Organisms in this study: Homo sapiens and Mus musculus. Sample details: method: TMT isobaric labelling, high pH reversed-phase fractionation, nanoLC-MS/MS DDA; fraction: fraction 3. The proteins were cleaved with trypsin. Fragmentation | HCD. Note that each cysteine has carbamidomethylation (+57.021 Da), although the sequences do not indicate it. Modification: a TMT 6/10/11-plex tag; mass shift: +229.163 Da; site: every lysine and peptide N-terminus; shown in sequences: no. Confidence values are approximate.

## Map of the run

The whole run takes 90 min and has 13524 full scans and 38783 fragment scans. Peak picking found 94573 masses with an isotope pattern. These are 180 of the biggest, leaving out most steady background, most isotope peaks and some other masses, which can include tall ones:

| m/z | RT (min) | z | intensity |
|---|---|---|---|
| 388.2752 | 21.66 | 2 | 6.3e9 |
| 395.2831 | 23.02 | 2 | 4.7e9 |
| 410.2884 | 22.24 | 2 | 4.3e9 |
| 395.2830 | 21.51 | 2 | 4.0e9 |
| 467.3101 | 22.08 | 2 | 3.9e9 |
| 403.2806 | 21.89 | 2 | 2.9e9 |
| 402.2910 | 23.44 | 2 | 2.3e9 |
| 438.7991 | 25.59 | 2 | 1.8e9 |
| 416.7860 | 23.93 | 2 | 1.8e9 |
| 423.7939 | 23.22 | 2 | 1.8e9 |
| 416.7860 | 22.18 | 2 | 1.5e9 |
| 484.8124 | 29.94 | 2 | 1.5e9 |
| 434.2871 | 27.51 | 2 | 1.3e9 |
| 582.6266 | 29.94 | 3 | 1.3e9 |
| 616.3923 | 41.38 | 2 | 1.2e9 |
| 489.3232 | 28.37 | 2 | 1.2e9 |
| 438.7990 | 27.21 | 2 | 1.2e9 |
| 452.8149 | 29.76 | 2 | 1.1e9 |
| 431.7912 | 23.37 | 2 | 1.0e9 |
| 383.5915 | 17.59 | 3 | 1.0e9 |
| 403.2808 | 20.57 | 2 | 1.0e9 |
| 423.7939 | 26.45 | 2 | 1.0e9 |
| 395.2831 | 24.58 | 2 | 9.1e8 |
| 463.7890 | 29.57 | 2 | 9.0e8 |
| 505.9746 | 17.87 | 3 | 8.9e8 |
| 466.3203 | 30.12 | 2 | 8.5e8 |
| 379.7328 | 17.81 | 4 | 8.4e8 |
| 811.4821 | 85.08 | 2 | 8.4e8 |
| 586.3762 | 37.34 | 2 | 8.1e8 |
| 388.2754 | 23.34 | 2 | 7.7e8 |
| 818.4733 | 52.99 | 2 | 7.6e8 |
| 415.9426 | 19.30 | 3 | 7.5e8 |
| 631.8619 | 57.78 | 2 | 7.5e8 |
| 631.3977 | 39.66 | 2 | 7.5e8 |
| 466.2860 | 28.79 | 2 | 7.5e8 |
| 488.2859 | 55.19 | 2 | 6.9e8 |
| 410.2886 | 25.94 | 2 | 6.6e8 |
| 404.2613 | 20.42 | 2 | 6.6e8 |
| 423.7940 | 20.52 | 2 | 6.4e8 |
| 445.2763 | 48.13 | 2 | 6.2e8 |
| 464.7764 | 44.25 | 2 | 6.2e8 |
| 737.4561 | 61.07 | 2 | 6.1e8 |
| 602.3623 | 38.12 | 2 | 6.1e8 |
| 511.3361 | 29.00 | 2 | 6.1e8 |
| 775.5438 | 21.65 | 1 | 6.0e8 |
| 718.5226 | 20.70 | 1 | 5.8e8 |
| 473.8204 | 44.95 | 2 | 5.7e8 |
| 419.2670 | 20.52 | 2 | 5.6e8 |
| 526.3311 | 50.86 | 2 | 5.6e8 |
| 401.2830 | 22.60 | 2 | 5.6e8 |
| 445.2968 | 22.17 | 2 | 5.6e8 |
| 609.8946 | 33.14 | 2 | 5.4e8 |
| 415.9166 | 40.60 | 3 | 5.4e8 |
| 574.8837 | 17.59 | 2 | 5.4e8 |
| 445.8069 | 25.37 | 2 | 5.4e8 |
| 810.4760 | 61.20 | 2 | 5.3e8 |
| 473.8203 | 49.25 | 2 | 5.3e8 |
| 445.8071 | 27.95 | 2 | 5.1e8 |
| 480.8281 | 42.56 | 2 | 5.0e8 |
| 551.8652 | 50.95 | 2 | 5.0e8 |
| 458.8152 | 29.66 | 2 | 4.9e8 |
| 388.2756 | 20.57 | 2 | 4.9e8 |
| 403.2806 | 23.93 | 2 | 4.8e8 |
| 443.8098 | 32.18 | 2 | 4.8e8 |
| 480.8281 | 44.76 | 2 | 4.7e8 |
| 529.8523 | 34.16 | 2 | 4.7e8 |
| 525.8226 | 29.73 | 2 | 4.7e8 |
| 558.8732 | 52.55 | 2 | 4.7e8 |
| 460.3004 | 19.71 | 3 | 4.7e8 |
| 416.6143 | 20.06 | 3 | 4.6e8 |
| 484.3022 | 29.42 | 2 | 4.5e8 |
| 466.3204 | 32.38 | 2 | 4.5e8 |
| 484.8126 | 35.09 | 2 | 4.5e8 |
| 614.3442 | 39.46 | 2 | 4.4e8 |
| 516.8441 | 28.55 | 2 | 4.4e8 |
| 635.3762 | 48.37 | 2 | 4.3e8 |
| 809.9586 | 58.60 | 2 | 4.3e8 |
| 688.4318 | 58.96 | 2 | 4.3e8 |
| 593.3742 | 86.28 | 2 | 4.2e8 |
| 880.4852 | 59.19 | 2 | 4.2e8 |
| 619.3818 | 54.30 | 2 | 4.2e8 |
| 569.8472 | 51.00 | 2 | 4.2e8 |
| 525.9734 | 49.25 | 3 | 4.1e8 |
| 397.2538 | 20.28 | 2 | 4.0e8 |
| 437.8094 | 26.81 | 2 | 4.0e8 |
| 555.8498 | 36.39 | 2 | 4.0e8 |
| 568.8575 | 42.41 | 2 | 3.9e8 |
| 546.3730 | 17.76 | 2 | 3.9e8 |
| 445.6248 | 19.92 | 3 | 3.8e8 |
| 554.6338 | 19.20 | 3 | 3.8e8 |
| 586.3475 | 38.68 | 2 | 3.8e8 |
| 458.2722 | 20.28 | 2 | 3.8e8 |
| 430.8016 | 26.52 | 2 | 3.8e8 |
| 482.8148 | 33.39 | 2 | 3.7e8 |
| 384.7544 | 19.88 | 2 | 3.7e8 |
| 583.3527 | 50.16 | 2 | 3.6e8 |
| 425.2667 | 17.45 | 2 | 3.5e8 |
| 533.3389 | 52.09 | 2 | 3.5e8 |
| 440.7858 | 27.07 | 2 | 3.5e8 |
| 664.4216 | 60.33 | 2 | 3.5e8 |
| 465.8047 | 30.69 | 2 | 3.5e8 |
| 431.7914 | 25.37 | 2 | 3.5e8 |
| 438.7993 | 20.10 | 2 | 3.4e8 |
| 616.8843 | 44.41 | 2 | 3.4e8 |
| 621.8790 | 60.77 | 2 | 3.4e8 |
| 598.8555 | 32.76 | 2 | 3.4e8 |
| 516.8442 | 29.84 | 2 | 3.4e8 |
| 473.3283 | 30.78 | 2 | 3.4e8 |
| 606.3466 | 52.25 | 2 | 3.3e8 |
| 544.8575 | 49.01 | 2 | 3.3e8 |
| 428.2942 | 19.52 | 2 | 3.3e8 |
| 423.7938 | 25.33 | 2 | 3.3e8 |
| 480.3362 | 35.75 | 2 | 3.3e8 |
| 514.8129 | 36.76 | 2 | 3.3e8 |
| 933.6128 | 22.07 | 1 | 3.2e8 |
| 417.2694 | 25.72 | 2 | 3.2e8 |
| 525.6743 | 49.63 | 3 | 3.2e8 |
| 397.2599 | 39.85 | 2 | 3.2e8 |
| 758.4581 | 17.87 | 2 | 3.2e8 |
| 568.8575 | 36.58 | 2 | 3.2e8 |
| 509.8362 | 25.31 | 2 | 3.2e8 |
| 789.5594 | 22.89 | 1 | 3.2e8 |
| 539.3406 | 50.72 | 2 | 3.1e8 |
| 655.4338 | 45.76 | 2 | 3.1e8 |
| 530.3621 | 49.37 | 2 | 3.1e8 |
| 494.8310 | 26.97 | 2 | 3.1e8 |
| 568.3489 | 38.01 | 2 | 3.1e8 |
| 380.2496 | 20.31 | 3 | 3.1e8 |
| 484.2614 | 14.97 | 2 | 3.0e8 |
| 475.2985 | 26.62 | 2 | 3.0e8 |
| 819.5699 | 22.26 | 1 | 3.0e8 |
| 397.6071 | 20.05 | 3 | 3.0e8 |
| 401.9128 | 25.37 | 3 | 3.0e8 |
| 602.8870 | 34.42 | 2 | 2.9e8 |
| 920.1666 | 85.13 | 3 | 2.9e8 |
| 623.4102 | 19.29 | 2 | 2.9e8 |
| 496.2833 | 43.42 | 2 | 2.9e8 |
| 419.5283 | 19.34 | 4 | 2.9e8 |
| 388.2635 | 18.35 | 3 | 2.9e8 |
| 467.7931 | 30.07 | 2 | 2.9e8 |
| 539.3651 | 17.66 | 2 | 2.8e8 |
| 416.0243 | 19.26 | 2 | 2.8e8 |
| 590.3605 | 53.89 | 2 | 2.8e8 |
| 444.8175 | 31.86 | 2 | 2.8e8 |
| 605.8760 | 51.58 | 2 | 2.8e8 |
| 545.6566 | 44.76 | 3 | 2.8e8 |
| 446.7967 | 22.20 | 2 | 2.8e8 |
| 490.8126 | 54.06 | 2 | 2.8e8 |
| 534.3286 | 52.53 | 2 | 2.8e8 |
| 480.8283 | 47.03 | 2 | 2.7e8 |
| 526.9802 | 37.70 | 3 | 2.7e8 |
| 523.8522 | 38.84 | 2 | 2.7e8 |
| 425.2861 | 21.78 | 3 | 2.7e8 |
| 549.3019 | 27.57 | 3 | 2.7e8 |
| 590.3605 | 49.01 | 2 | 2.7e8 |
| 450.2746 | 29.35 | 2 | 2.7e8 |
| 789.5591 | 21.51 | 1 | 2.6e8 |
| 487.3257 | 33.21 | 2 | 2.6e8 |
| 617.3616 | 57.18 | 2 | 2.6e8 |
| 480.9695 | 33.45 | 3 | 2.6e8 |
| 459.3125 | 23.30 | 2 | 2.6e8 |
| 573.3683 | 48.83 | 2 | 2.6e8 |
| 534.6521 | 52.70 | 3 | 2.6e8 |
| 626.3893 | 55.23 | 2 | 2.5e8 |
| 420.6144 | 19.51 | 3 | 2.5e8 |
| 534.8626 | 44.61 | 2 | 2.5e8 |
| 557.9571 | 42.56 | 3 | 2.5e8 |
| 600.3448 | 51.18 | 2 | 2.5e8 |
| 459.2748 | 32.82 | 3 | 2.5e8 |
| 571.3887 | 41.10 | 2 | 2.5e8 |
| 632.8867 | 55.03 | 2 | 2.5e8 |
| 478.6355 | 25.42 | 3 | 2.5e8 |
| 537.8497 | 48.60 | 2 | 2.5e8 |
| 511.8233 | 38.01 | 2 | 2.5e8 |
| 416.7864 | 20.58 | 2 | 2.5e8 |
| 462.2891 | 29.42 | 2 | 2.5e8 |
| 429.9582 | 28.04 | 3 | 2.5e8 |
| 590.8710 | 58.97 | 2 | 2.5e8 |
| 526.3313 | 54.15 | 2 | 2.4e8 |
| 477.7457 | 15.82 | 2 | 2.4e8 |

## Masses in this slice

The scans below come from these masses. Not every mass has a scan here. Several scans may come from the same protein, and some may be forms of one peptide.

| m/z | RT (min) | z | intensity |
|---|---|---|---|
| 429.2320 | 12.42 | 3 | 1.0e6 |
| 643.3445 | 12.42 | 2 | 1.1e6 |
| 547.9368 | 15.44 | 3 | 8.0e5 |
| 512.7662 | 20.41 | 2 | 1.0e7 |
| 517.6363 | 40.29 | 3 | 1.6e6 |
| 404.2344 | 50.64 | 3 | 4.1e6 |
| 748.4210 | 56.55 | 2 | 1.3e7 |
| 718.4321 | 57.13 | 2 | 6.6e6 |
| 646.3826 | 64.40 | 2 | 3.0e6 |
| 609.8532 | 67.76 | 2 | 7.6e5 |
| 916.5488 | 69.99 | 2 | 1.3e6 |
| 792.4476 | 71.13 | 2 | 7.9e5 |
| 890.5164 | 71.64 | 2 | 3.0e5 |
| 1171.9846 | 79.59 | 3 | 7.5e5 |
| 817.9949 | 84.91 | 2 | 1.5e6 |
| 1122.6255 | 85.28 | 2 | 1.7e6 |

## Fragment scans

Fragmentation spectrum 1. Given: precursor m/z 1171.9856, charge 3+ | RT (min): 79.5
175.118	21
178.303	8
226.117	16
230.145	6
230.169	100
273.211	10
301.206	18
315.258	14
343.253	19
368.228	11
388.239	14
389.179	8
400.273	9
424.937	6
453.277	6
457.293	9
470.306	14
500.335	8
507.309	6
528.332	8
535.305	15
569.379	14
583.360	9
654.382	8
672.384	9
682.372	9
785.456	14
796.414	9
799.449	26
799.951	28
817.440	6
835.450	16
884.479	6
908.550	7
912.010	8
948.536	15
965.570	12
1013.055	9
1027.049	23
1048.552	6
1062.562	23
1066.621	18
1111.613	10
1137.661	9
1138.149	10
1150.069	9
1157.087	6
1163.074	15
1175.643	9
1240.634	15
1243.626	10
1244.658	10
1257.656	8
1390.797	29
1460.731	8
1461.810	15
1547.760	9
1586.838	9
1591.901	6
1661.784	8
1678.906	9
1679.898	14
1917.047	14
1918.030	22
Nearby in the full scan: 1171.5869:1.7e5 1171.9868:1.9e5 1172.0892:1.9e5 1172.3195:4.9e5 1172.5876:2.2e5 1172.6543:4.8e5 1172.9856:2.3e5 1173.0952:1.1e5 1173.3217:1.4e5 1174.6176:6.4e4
Marked peaks:
* 230.169 = whole tag
* 1390.797 = y_13
* 799.951 = b_11++ M+1
* 799.449 = b_11++
* 1062.562 = b_16++
* 1027.049 = b_15++
* 175.118 = y_1
* 343.253 = b_1
* 1066.621 = y_10
* 835.450 = b_7
* 226.117 = internal PQ
* 948.536 = b_8
* 1240.634 = b_10
* 1917.047 = y_18
* 315.258 = a_1
* 470.306 = y_4
* 569.379 = y_5
* 965.570 = y_9
* 1111.613 = b_9
* 1137.661 = y_19++
* 672.384 = b_6
* 400.273 = b_2
* 457.293 = b_3
* 654.382 = b_6-H2O
* 912.010 = b_13++
* 528.332 = b_4
* 500.335 = a_4
* 908.550 = y_8
* 817.440 = b_7-H2O
* 453.277 = y_4-NH3
Peptide matches:
1. IGGAGSYIYEKPQTEAPQVTGPIEVPVVR (confidence 0.99)

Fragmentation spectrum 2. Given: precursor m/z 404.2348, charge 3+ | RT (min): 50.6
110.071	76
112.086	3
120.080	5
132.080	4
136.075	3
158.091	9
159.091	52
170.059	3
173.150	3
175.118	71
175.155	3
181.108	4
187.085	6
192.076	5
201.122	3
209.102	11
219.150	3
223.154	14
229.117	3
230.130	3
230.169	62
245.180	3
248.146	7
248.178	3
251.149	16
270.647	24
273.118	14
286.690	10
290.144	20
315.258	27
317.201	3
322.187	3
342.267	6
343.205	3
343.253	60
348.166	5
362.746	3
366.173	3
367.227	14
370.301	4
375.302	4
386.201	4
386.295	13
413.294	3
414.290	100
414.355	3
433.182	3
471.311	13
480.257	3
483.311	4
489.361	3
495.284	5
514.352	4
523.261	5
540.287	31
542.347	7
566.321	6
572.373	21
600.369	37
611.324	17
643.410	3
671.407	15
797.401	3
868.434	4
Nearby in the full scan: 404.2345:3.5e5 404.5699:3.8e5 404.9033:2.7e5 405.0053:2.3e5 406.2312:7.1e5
Marked peaks:
* 414.290 = b_2
* 110.071 = immonium H
* 175.118 = y_1
* 230.169 = whole tag
* 343.253 = b_1
* 159.091 = immonium W
* 600.369 = b_3
* 540.287 = y_4
* 315.258 = a_1
* 270.647 = y_4++
* 572.373 = a_3
* 290.144 = y_2
* 611.324 = y_5
* 251.149 = internal HL
* 671.407 = b_4
* 223.154 = internal HL-CO
* 273.118 = y_2-NH3
* 386.295 = a_2
* 209.102 = internal AH
* 158.091 = y_1-NH3
* 523.261 = y_4-NH3
* 181.108 = internal AH-CO
* 386.201 = y_3-NH3
* 868.434 = y_7
* 322.187 = internal AHL
* 112.086 = immonium R-NH3
* 797.401 = y_6
* 201.122 = internal LD-CO
* 366.173 = internal HLD
* 229.117 = internal LD
* 643.410 = a_4
Peptide matches:
1. IAWAHLDR (confidence 0.99)

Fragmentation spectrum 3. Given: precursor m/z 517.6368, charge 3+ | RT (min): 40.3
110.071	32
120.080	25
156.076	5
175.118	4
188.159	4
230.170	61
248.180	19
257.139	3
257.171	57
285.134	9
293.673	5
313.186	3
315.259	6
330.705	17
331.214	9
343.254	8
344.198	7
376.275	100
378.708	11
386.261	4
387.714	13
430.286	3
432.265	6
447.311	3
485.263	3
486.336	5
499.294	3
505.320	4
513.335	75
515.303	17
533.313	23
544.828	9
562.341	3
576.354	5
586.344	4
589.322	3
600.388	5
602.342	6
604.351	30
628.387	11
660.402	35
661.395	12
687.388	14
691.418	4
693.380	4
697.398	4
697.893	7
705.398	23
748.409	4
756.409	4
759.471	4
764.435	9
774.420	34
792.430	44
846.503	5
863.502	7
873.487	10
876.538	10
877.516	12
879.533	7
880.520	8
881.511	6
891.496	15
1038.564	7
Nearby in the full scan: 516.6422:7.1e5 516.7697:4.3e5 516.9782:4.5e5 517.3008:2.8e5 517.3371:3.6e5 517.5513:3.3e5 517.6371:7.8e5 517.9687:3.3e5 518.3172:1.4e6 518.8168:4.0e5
Marked peaks:
* 376.275 = y_1
* 513.335 = y_2
* 230.170 = whole tag
* 257.171 = y_2++
* 792.430 = b_6
* 660.402 = y_3
* 774.420 = b_6-H2O
* 110.071 = immonium H
* 604.351 = b_4
* 120.080 = immonium F
* 705.398 = b_5
* 533.313 = b_3
* 330.705 = y_3++
* 515.303 = b_3-H2O
* 891.496 = b_7
* 687.388 = b_5-H2O
* 873.487 = b_7-H2O
* 285.134 = internal FH
* 764.435 = a_6
* 331.214 = b_1
* 1038.564 = b_8
* 863.502 = a_7
* 432.265 = b_2
* 576.354 = a_4
* 846.503 = y_5
* 759.471 = y_4
* 505.320 = a_3
* 586.344 = b_4-H2O
* 257.139 = internal FH-CO
Peptide matches:
1. TTTATSVFHK (confidence 0.99)

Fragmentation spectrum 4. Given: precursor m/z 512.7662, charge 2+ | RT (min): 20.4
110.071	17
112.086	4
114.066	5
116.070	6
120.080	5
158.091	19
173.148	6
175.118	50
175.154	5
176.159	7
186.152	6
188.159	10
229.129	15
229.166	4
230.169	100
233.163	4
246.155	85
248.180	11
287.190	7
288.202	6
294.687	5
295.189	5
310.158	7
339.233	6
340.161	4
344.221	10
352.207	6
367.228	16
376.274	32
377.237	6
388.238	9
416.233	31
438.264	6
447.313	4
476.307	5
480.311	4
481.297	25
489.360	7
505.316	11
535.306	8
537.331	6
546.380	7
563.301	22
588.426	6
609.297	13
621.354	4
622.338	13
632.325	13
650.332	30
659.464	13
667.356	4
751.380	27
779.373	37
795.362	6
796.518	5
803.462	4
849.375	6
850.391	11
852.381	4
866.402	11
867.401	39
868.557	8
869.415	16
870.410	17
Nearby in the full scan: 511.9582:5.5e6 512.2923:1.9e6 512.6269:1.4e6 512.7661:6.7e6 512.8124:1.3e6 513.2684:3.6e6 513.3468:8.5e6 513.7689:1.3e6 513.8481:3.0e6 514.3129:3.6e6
Marked peaks:
* 230.169 = whole tag
* 246.155 = y_2
* 175.118 = y_1
* 779.373 = b_5
* 416.233 = b_2
* 650.332 = b_4
* 751.380 = a_5
* 158.091 = y_1-NH3
* 229.129 = y_2-NH3
* 609.297 = y_5
* 622.338 = a_4
* 632.325 = b_4-H2O
* 388.238 = a_2
* 120.080 = immonium F
* 112.086 = immonium R-NH3
Peptide matches:
1. EGSFEAR (confidence 0.85)

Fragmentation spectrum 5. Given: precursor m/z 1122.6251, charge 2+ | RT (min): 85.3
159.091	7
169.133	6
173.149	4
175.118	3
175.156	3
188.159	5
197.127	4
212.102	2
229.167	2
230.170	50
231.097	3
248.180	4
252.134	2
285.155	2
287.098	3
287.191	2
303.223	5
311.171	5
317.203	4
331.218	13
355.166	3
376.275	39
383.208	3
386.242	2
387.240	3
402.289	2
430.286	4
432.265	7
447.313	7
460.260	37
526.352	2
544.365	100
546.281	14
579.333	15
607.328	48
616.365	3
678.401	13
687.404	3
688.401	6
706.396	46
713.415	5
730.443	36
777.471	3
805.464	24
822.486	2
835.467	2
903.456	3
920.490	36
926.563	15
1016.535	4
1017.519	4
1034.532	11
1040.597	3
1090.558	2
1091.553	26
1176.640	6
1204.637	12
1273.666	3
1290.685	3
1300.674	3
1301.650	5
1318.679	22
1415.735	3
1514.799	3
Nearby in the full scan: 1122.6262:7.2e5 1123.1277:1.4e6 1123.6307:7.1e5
Marked peaks:
* 544.365 = y_3
* 230.170 = whole tag
* 607.328 = b_3
* 706.396 = b_4
* 376.275 = y_1
* 460.260 = b_2
* 920.490 = b_6
* 730.443 = y_4
* 1091.553 = b_8
* 805.464 = b_5
* 1318.679 = b_10
* 926.563 = y_6
* 579.333 = a_3
* 331.218 = b_1
* 678.401 = a_4
* 1204.637 = b_9
* 1034.532 = b_7
* 159.091 = immonium W
* 447.313 = y_2
* 432.265 = a_2
* 1176.640 = a_9
* 169.133 = internal PV-CO
* 1301.650 = b_10-NH3
* 303.223 = a_1
* 713.415 = y_4-NH3
* 311.171 = internal NPV
* 430.286 = y_2-NH3
* 197.127 = internal PV
* 1514.799 = b_12
* 1290.685 = a_10
* 1415.735 = b_11
* 383.208 = internal PVW
* 777.471 = a_5
* 1300.674 = b_10-H2O
* 287.098 = internal DNG
* 212.102 = internal NP
* 285.155 = internal NGL
* 526.352 = y_3-H2O
Peptide matches:
1. TEFVVDNGLNPVWPAK (confidence 0.99)

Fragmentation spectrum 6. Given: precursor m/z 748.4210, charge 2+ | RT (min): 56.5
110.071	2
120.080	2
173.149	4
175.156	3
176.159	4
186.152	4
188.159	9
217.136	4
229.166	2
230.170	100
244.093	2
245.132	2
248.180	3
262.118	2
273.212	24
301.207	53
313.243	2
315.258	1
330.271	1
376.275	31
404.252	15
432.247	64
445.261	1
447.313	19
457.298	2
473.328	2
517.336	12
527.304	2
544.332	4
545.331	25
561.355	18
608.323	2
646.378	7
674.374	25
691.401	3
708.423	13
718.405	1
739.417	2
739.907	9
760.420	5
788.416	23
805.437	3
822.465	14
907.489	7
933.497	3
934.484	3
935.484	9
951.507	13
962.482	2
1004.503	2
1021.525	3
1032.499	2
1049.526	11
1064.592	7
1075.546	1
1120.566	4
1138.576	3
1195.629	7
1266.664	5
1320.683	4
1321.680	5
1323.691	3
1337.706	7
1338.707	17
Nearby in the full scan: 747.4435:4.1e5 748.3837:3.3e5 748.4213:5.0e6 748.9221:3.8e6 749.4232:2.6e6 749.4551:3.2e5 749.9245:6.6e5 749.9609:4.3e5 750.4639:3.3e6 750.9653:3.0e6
Marked peaks:
* 230.170 = whole tag
* 432.247 = b_2
* 301.207 = b_1
* 376.275 = y_1
* 545.331 = b_3
* 674.374 = b_4
* 273.212 = a_1
* 788.416 = b_5
* 447.313 = y_2
* 561.355 = y_3
* 404.252 = a_2
* 822.465 = y_5
* 951.507 = y_6
* 708.423 = y_4
* 517.336 = a_3
* 1049.526 = b_7
* 935.484 = b_6
* 739.907 = precursor-NH3++
* 907.489 = a_6
* 1064.592 = y_7
* 1195.629 = y_8
* 646.378 = a_4
* 760.420 = a_5
* 544.332 = y_3-NH3
* 1120.566 = b_8
* 217.136 = internal MI-CO
* 805.437 = y_5-NH3
* 933.497 = y_6-H2O
* 934.484 = y_6-NH3
* 691.401 = y_4-NH3
* 262.118 = internal NF
* 244.093 = internal EN
* 120.080 = immonium F
* 245.132 = internal MI
* 739.417 = precursor-H2O++
* 1032.499 = b_7-NH3
Peptide matches:
1. AMIENFNAK (confidence 0.99)

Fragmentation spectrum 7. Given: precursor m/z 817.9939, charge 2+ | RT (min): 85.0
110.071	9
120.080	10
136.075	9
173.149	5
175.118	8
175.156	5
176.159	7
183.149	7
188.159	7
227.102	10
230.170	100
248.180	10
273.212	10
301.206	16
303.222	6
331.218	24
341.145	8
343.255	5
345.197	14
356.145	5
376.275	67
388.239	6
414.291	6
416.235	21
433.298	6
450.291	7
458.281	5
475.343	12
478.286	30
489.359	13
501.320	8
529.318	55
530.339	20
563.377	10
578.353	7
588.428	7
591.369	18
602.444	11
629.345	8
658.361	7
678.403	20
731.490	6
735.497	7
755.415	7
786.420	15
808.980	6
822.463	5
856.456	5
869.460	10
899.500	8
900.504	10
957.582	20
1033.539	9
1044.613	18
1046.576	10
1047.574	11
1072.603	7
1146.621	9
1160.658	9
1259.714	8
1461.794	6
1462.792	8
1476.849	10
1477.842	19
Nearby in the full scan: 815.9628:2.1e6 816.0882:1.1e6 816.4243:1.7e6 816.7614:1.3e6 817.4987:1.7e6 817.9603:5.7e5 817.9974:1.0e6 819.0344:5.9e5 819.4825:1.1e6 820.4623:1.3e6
Marked peaks:
* 230.170 = whole tag
* 376.275 = y_1
* 478.286 = b_2
* 331.218 = b_1
* 957.582 = y_6
* 678.403 = b_4
* 591.369 = b_3
* 1044.613 = y_7
* 489.359 = y_2
* 602.444 = y_3
* 563.377 = a_3
* 120.080 = immonium F
* 1033.539 = b_7
* 1146.621 = b_8
* 1259.714 = b_9
* 450.291 = a_2
* 731.490 = y_4
* 808.980 = precursor-H2O++
* 303.222 = a_1
* 356.145 = internal PEE
Peptide matches:
1. TFISPEELIK (confidence 0.99)

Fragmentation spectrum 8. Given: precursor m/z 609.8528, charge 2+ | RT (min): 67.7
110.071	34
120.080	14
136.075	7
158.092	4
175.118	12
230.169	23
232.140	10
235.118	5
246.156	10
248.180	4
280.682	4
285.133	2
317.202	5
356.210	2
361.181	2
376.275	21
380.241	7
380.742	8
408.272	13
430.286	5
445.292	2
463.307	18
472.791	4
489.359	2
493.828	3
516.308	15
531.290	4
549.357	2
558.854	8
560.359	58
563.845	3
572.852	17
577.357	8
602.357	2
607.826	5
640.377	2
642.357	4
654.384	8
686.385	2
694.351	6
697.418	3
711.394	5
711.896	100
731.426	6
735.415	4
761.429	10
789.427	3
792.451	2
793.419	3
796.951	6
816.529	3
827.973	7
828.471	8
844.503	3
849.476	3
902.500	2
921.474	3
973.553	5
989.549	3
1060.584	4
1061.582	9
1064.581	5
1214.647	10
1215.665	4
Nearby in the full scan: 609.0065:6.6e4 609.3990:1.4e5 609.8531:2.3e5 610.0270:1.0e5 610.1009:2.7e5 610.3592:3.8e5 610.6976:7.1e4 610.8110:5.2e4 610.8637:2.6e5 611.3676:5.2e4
Marked peaks:
* 230.169 = whole tag
* 120.080 = immonium F
* 175.118 = y_1
* 246.156 = y_2
* 577.357 = b_3
* 731.426 = b_5
* 317.202 = b_1
* 430.286 = b_2
* 973.553 = b_7
* 158.092 = y_1-NH3
* 642.357 = y_6
* 789.427 = y_7
* 844.503 = b_6
* 902.500 = y_8
* 549.357 = a_3
Peptide matches:
1. SLFPGLEAR (confidence 0.90)

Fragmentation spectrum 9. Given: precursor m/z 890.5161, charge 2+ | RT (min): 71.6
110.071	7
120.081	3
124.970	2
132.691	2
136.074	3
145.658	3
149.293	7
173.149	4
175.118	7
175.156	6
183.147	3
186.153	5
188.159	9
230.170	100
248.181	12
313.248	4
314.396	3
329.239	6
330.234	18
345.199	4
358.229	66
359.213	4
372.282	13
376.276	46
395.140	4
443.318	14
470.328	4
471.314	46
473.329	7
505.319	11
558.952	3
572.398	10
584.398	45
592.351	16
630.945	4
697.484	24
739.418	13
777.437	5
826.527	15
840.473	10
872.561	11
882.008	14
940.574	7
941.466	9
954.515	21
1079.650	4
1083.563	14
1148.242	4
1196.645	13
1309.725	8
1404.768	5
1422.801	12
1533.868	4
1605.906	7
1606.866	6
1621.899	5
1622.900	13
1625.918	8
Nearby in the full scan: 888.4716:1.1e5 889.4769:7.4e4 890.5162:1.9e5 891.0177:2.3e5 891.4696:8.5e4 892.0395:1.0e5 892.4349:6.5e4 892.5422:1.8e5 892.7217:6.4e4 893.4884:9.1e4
Marked peaks:
* 230.170 = whole tag
* 358.229 = b_1
* 471.314 = b_2
* 376.276 = y_1
* 584.398 = b_3
* 697.484 = b_4
* 954.515 = y_6
* 330.234 = a_1
* 592.351 = y_3
* 826.527 = b_5
* 443.318 = a_2
* 882.008 = precursor-NH3++
* 1083.563 = y_7
* 739.418 = y_4
* 1196.645 = y_8
* 1422.801 = y_10
* 505.319 = y_2
* 840.473 = y_5
* 1309.725 = y_9
* 940.574 = b_6
* 1404.768 = b_10
* 120.081 = immonium F
Peptide matches:
1. QILLENTFSEK (confidence 0.99)

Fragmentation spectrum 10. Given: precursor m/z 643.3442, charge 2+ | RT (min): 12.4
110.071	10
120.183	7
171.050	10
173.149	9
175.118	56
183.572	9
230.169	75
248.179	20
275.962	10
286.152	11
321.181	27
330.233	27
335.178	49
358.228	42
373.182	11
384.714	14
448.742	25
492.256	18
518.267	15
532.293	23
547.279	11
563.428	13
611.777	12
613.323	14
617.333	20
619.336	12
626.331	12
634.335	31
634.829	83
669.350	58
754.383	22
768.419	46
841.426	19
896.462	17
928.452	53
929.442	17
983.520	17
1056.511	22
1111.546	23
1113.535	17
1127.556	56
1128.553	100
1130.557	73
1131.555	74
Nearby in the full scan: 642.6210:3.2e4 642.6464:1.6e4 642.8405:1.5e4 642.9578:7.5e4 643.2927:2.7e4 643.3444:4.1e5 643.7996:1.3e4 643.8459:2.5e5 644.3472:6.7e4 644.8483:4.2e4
Marked peaks:
* 634.829 = precursor-NH3++
* 230.169 = whole tag
* 669.350 = b_4
* 175.118 = y_1
* 928.452 = y_8
* 335.178 = b_4++
* 768.419 = b_5
* 358.228 = b_1
* 634.335 = precursor-H2O++
* 330.233 = a_1
* 448.742 = b_6++
* 532.293 = b_3
* 754.383 = y_6
* 617.333 = y_5
* 841.426 = y_7
* 492.256 = b_7++
* 983.520 = b_7
* 896.462 = b_6
* 518.267 = y_4
* 384.714 = b_5++
* 373.182 = y_3-NH3
* 286.152 = y_2-NH3
* 547.279 = b_8-H2O++
* 110.071 = immonium H
Peptide matches:
1. QSSHVQSQR (confidence 0.99)

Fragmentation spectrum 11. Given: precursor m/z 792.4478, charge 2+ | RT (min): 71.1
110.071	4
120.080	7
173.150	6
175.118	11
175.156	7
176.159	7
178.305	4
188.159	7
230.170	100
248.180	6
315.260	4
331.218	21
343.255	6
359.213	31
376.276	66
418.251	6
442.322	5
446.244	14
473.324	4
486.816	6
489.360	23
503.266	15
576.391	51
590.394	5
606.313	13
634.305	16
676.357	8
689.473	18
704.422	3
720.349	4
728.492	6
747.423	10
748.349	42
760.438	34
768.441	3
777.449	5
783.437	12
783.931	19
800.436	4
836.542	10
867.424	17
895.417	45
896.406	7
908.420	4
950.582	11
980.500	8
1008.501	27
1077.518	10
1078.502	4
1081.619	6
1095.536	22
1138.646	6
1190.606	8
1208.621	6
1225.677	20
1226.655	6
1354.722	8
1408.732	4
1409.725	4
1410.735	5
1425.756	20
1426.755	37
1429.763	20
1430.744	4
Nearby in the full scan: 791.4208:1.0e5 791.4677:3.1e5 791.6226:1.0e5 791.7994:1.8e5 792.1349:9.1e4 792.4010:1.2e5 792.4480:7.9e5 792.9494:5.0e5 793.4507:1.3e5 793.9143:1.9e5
Marked peaks:
* 230.170 = whole tag
* 376.276 = y_1
* 576.391 = y_3
* 895.417 = b_6
* 748.349 = b_5
* 359.213 = b_1
* 1008.501 = b_7
* 489.360 = y_2
* 1095.536 = b_8
* 331.218 = a_1
* 1225.677 = y_9
* 783.931 = precursor-NH3++
* 689.473 = y_4
* 867.424 = a_6
* 634.305 = b_4
* 503.266 = b_3
* 446.244 = b_2
* 606.313 = a_4
* 783.437 = precursor-H2O++
* 950.582 = y_6
* 1077.518 = b_8-H2O
* 836.542 = y_5
* 980.500 = a_7
* 1190.606 = b_9-H2O
* 120.080 = immonium F
* 1208.621 = b_9
* 1138.646 = y_8
* 418.251 = a_2
* 1081.619 = y_7
* 720.349 = a_5
* 1078.502 = b_8-NH3
Peptide matches:
1. ESGMNFISIK (confidence 0.99)

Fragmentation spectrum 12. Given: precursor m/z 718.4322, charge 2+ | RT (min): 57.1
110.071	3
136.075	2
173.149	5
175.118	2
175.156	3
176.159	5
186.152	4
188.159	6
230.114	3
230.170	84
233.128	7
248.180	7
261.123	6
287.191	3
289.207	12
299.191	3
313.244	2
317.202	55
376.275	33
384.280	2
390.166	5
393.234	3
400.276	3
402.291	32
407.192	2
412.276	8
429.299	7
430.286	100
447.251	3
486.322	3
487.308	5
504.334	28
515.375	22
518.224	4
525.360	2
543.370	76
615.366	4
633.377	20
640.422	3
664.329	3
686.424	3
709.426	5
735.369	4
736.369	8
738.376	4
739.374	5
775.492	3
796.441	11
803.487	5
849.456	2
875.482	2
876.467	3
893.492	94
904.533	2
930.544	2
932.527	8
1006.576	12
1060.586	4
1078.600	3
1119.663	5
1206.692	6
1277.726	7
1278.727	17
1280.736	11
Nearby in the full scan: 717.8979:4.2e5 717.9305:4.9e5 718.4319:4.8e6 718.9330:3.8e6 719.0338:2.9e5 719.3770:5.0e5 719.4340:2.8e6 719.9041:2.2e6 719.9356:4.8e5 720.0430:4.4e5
Marked peaks:
* 430.286 = b_2
* 893.492 = y_5
* 230.170 = whole tag
* 543.370 = b_3
* 317.202 = b_1
* 376.275 = y_1
* 402.291 = a_2
* 504.334 = y_2
* 515.375 = a_3
* 633.377 = y_3
* 1006.576 = y_6
* 289.207 = a_1
* 412.276 = b_2-H2O
* 932.527 = b_6
* 487.308 = y_2-NH3
* 709.426 = precursor-H2O++
* 1119.663 = y_7
* 390.166 = internal M[Oxidation]LE
* 803.487 = b_5
* 1060.586 = b_7
* 518.224 = internal M[Oxidation]LEQ
* 615.366 = y_3-H2O
* 876.467 = y_5-NH3
* 775.492 = a_5
* 486.322 = y_2-H2O
* 447.251 = y_5++
* 904.533 = a_6
* 875.482 = y_5-H2O
* 525.360 = b_3-H2O
Peptide matches:
1. SIIM[Oxidation]LEQK (confidence 0.75)

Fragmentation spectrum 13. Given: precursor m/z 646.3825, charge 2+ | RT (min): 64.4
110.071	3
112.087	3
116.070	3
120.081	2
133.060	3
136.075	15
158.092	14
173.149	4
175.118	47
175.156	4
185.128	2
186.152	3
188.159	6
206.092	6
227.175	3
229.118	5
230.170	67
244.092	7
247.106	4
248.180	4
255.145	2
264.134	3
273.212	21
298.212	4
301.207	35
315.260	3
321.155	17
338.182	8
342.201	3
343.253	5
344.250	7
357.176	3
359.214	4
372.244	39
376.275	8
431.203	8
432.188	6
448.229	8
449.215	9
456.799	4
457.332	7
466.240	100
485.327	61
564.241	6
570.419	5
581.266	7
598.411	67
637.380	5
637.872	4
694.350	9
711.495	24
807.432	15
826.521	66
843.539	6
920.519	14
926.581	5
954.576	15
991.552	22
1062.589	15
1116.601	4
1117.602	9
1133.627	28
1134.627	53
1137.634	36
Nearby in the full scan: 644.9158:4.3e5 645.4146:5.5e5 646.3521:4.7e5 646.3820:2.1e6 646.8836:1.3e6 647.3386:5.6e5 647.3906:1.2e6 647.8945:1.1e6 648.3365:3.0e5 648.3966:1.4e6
Marked peaks:
* 466.240 = y_3
* 598.411 = b_4
* 230.170 = whole tag
* 826.521 = b_6
* 485.327 = b_3
* 175.118 = y_1
* 372.244 = b_2
* 301.207 = b_1
* 711.495 = b_5
* 991.552 = y_8
* 273.212 = a_1
* 321.155 = y_2-NH3
* 954.576 = b_7
* 136.075 = immonium Y
* 807.432 = y_6
* 158.092 = y_1-NH3
* 920.519 = y_7
* 694.350 = y_5
* 449.215 = y_3-NH3
* 448.229 = y_3-H2O
* 338.182 = y_2
* 457.332 = a_3
* 344.250 = a_2
* 581.266 = y_4
* 244.092 = internal DQ
* 564.241 = y_4-NH3
* 637.380 = precursor-H2O++
* 926.581 = a_7
* 229.118 = internal LD
* 570.419 = a_4
* 637.872 = precursor-NH3++
* 298.212 = internal ALL
* 227.175 = internal LL
* 357.176 = internal LDQ
* 342.201 = internal LLD
* 112.087 = immonium R-NH3
* 185.128 = internal AL
Peptide matches:
1. AALLLDQYR (confidence 0.99)

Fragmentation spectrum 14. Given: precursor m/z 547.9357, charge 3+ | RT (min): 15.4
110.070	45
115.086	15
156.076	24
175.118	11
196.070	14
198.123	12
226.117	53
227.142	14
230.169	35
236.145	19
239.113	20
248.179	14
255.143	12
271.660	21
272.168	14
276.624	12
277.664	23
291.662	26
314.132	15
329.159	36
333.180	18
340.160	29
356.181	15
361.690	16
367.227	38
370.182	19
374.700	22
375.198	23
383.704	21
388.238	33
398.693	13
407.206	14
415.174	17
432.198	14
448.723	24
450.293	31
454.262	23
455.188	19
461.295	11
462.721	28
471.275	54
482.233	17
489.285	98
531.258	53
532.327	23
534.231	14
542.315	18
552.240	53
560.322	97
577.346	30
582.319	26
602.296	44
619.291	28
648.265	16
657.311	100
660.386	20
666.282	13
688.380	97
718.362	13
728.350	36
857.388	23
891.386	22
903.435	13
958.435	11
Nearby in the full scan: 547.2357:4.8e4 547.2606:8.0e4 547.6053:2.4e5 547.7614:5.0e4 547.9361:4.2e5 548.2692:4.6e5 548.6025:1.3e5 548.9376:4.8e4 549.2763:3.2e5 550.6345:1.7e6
Marked peaks:
* 531.258 = b_3
* 110.070 = immonium H
* 602.296 = b_4
* 230.169 = whole tag
* 388.238 = a_2
* 619.291 = y_5
* 462.721 = b_7++
* 370.182 = b_5++
* 482.233 = y_4
* 718.362 = y_6
* 398.693 = b_6++
* 903.435 = y_8
* 175.118 = y_1
Peptide matches:
1. EGDAHGQVHSYGR (confidence 0.99)

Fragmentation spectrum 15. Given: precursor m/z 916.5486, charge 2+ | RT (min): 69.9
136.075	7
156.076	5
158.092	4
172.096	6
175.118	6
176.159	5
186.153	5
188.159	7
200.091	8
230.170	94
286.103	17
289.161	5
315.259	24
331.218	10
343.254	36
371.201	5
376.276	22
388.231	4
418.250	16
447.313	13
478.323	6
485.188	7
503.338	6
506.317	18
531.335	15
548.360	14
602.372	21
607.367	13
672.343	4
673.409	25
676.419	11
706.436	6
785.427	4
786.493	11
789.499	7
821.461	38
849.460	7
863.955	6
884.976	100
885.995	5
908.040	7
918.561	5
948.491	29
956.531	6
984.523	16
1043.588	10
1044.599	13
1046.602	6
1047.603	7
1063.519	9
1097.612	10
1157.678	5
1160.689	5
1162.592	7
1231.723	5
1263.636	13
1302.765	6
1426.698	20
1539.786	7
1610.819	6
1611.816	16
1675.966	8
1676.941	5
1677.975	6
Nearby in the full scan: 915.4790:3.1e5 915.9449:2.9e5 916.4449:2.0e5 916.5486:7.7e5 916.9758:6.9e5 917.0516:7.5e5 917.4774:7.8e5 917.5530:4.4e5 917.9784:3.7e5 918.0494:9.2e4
Marked peaks:
* 230.170 = whole tag
* 673.409 = b_5
* 376.276 = y_1
* 602.372 = b_4
* 418.250 = b_2
* 531.335 = b_3
* 548.360 = y_3
* 447.313 = y_2
* 676.419 = y_4
* 786.493 = b_6
* 331.218 = b_1
* 1043.588 = b_8
* 908.040 = precursor-NH3++
* 789.499 = y_5
* 1047.603 = y_7 M+1
* 503.338 = a_3
* 1046.602 = y_7
Peptide matches:
1. TSLAALEQIQTAK (confidence 0.99)

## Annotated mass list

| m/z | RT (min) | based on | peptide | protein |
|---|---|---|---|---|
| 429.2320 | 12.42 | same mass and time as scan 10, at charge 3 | QSSHVQSQR | Stom |
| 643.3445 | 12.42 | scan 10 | QSSHVQSQR | Stom |
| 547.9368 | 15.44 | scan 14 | EGDAHGQVHSYGR | Pex1 |
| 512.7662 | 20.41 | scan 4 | EGSFEAR | Plcg1 |
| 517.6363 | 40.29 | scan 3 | TTTATSVFHK | Pex1 |
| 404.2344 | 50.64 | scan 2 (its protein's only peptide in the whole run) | IAWAHLDR | Tefm (rests on one peptide) |
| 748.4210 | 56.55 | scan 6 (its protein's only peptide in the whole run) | AMIENFNAK | Naa10 (or a close relative) (rests on one peptide) |
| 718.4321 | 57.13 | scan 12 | SIIM[Oxidation]LEQK (uncertain) | - |
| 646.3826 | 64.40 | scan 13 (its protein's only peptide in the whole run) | AALLLDQYR | Man2a2 (rests on one peptide) |
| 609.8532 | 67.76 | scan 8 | SLFPGLEAR | Sacs |
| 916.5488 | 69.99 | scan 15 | TSLAALEQIQTAK | Gripap1 |
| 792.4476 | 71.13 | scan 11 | ESGMNFISIK | Pex1 |
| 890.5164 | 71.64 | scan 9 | QILLENTFSEK | Sacs |
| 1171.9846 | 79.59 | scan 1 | IGGAGSYIYEKPQTEAPQVTGPIEVPVVR | Crip2 |
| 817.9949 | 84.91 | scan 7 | TFISPEELIK | Rapgef1 |
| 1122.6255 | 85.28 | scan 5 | TEFVVDNGLNPVWPAK | Plcg1 |

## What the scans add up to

- Scans 3, 11 and 14: 3 peptides of Peroxisomal ATPase PEX1 (Pex1, Q5BL07). These scans cover residues 192-204, 298-307 and 898-907 of its 1284 residues.
- Scans 4 and 5: 2 peptides of 1-phosphatidylinositol 4,5-bisphosphate phosphodiesterase gamma-1 (Plcg1, Q62077). These scans cover residues 1128-1143 and 1246-1252 of its 1302 residues.
- Scans 8 and 9: 2 peptides of Sacsin (Sacs, Q9JLC8). These scans cover residues 701-709 and 2046-2056 of its 4582 residues.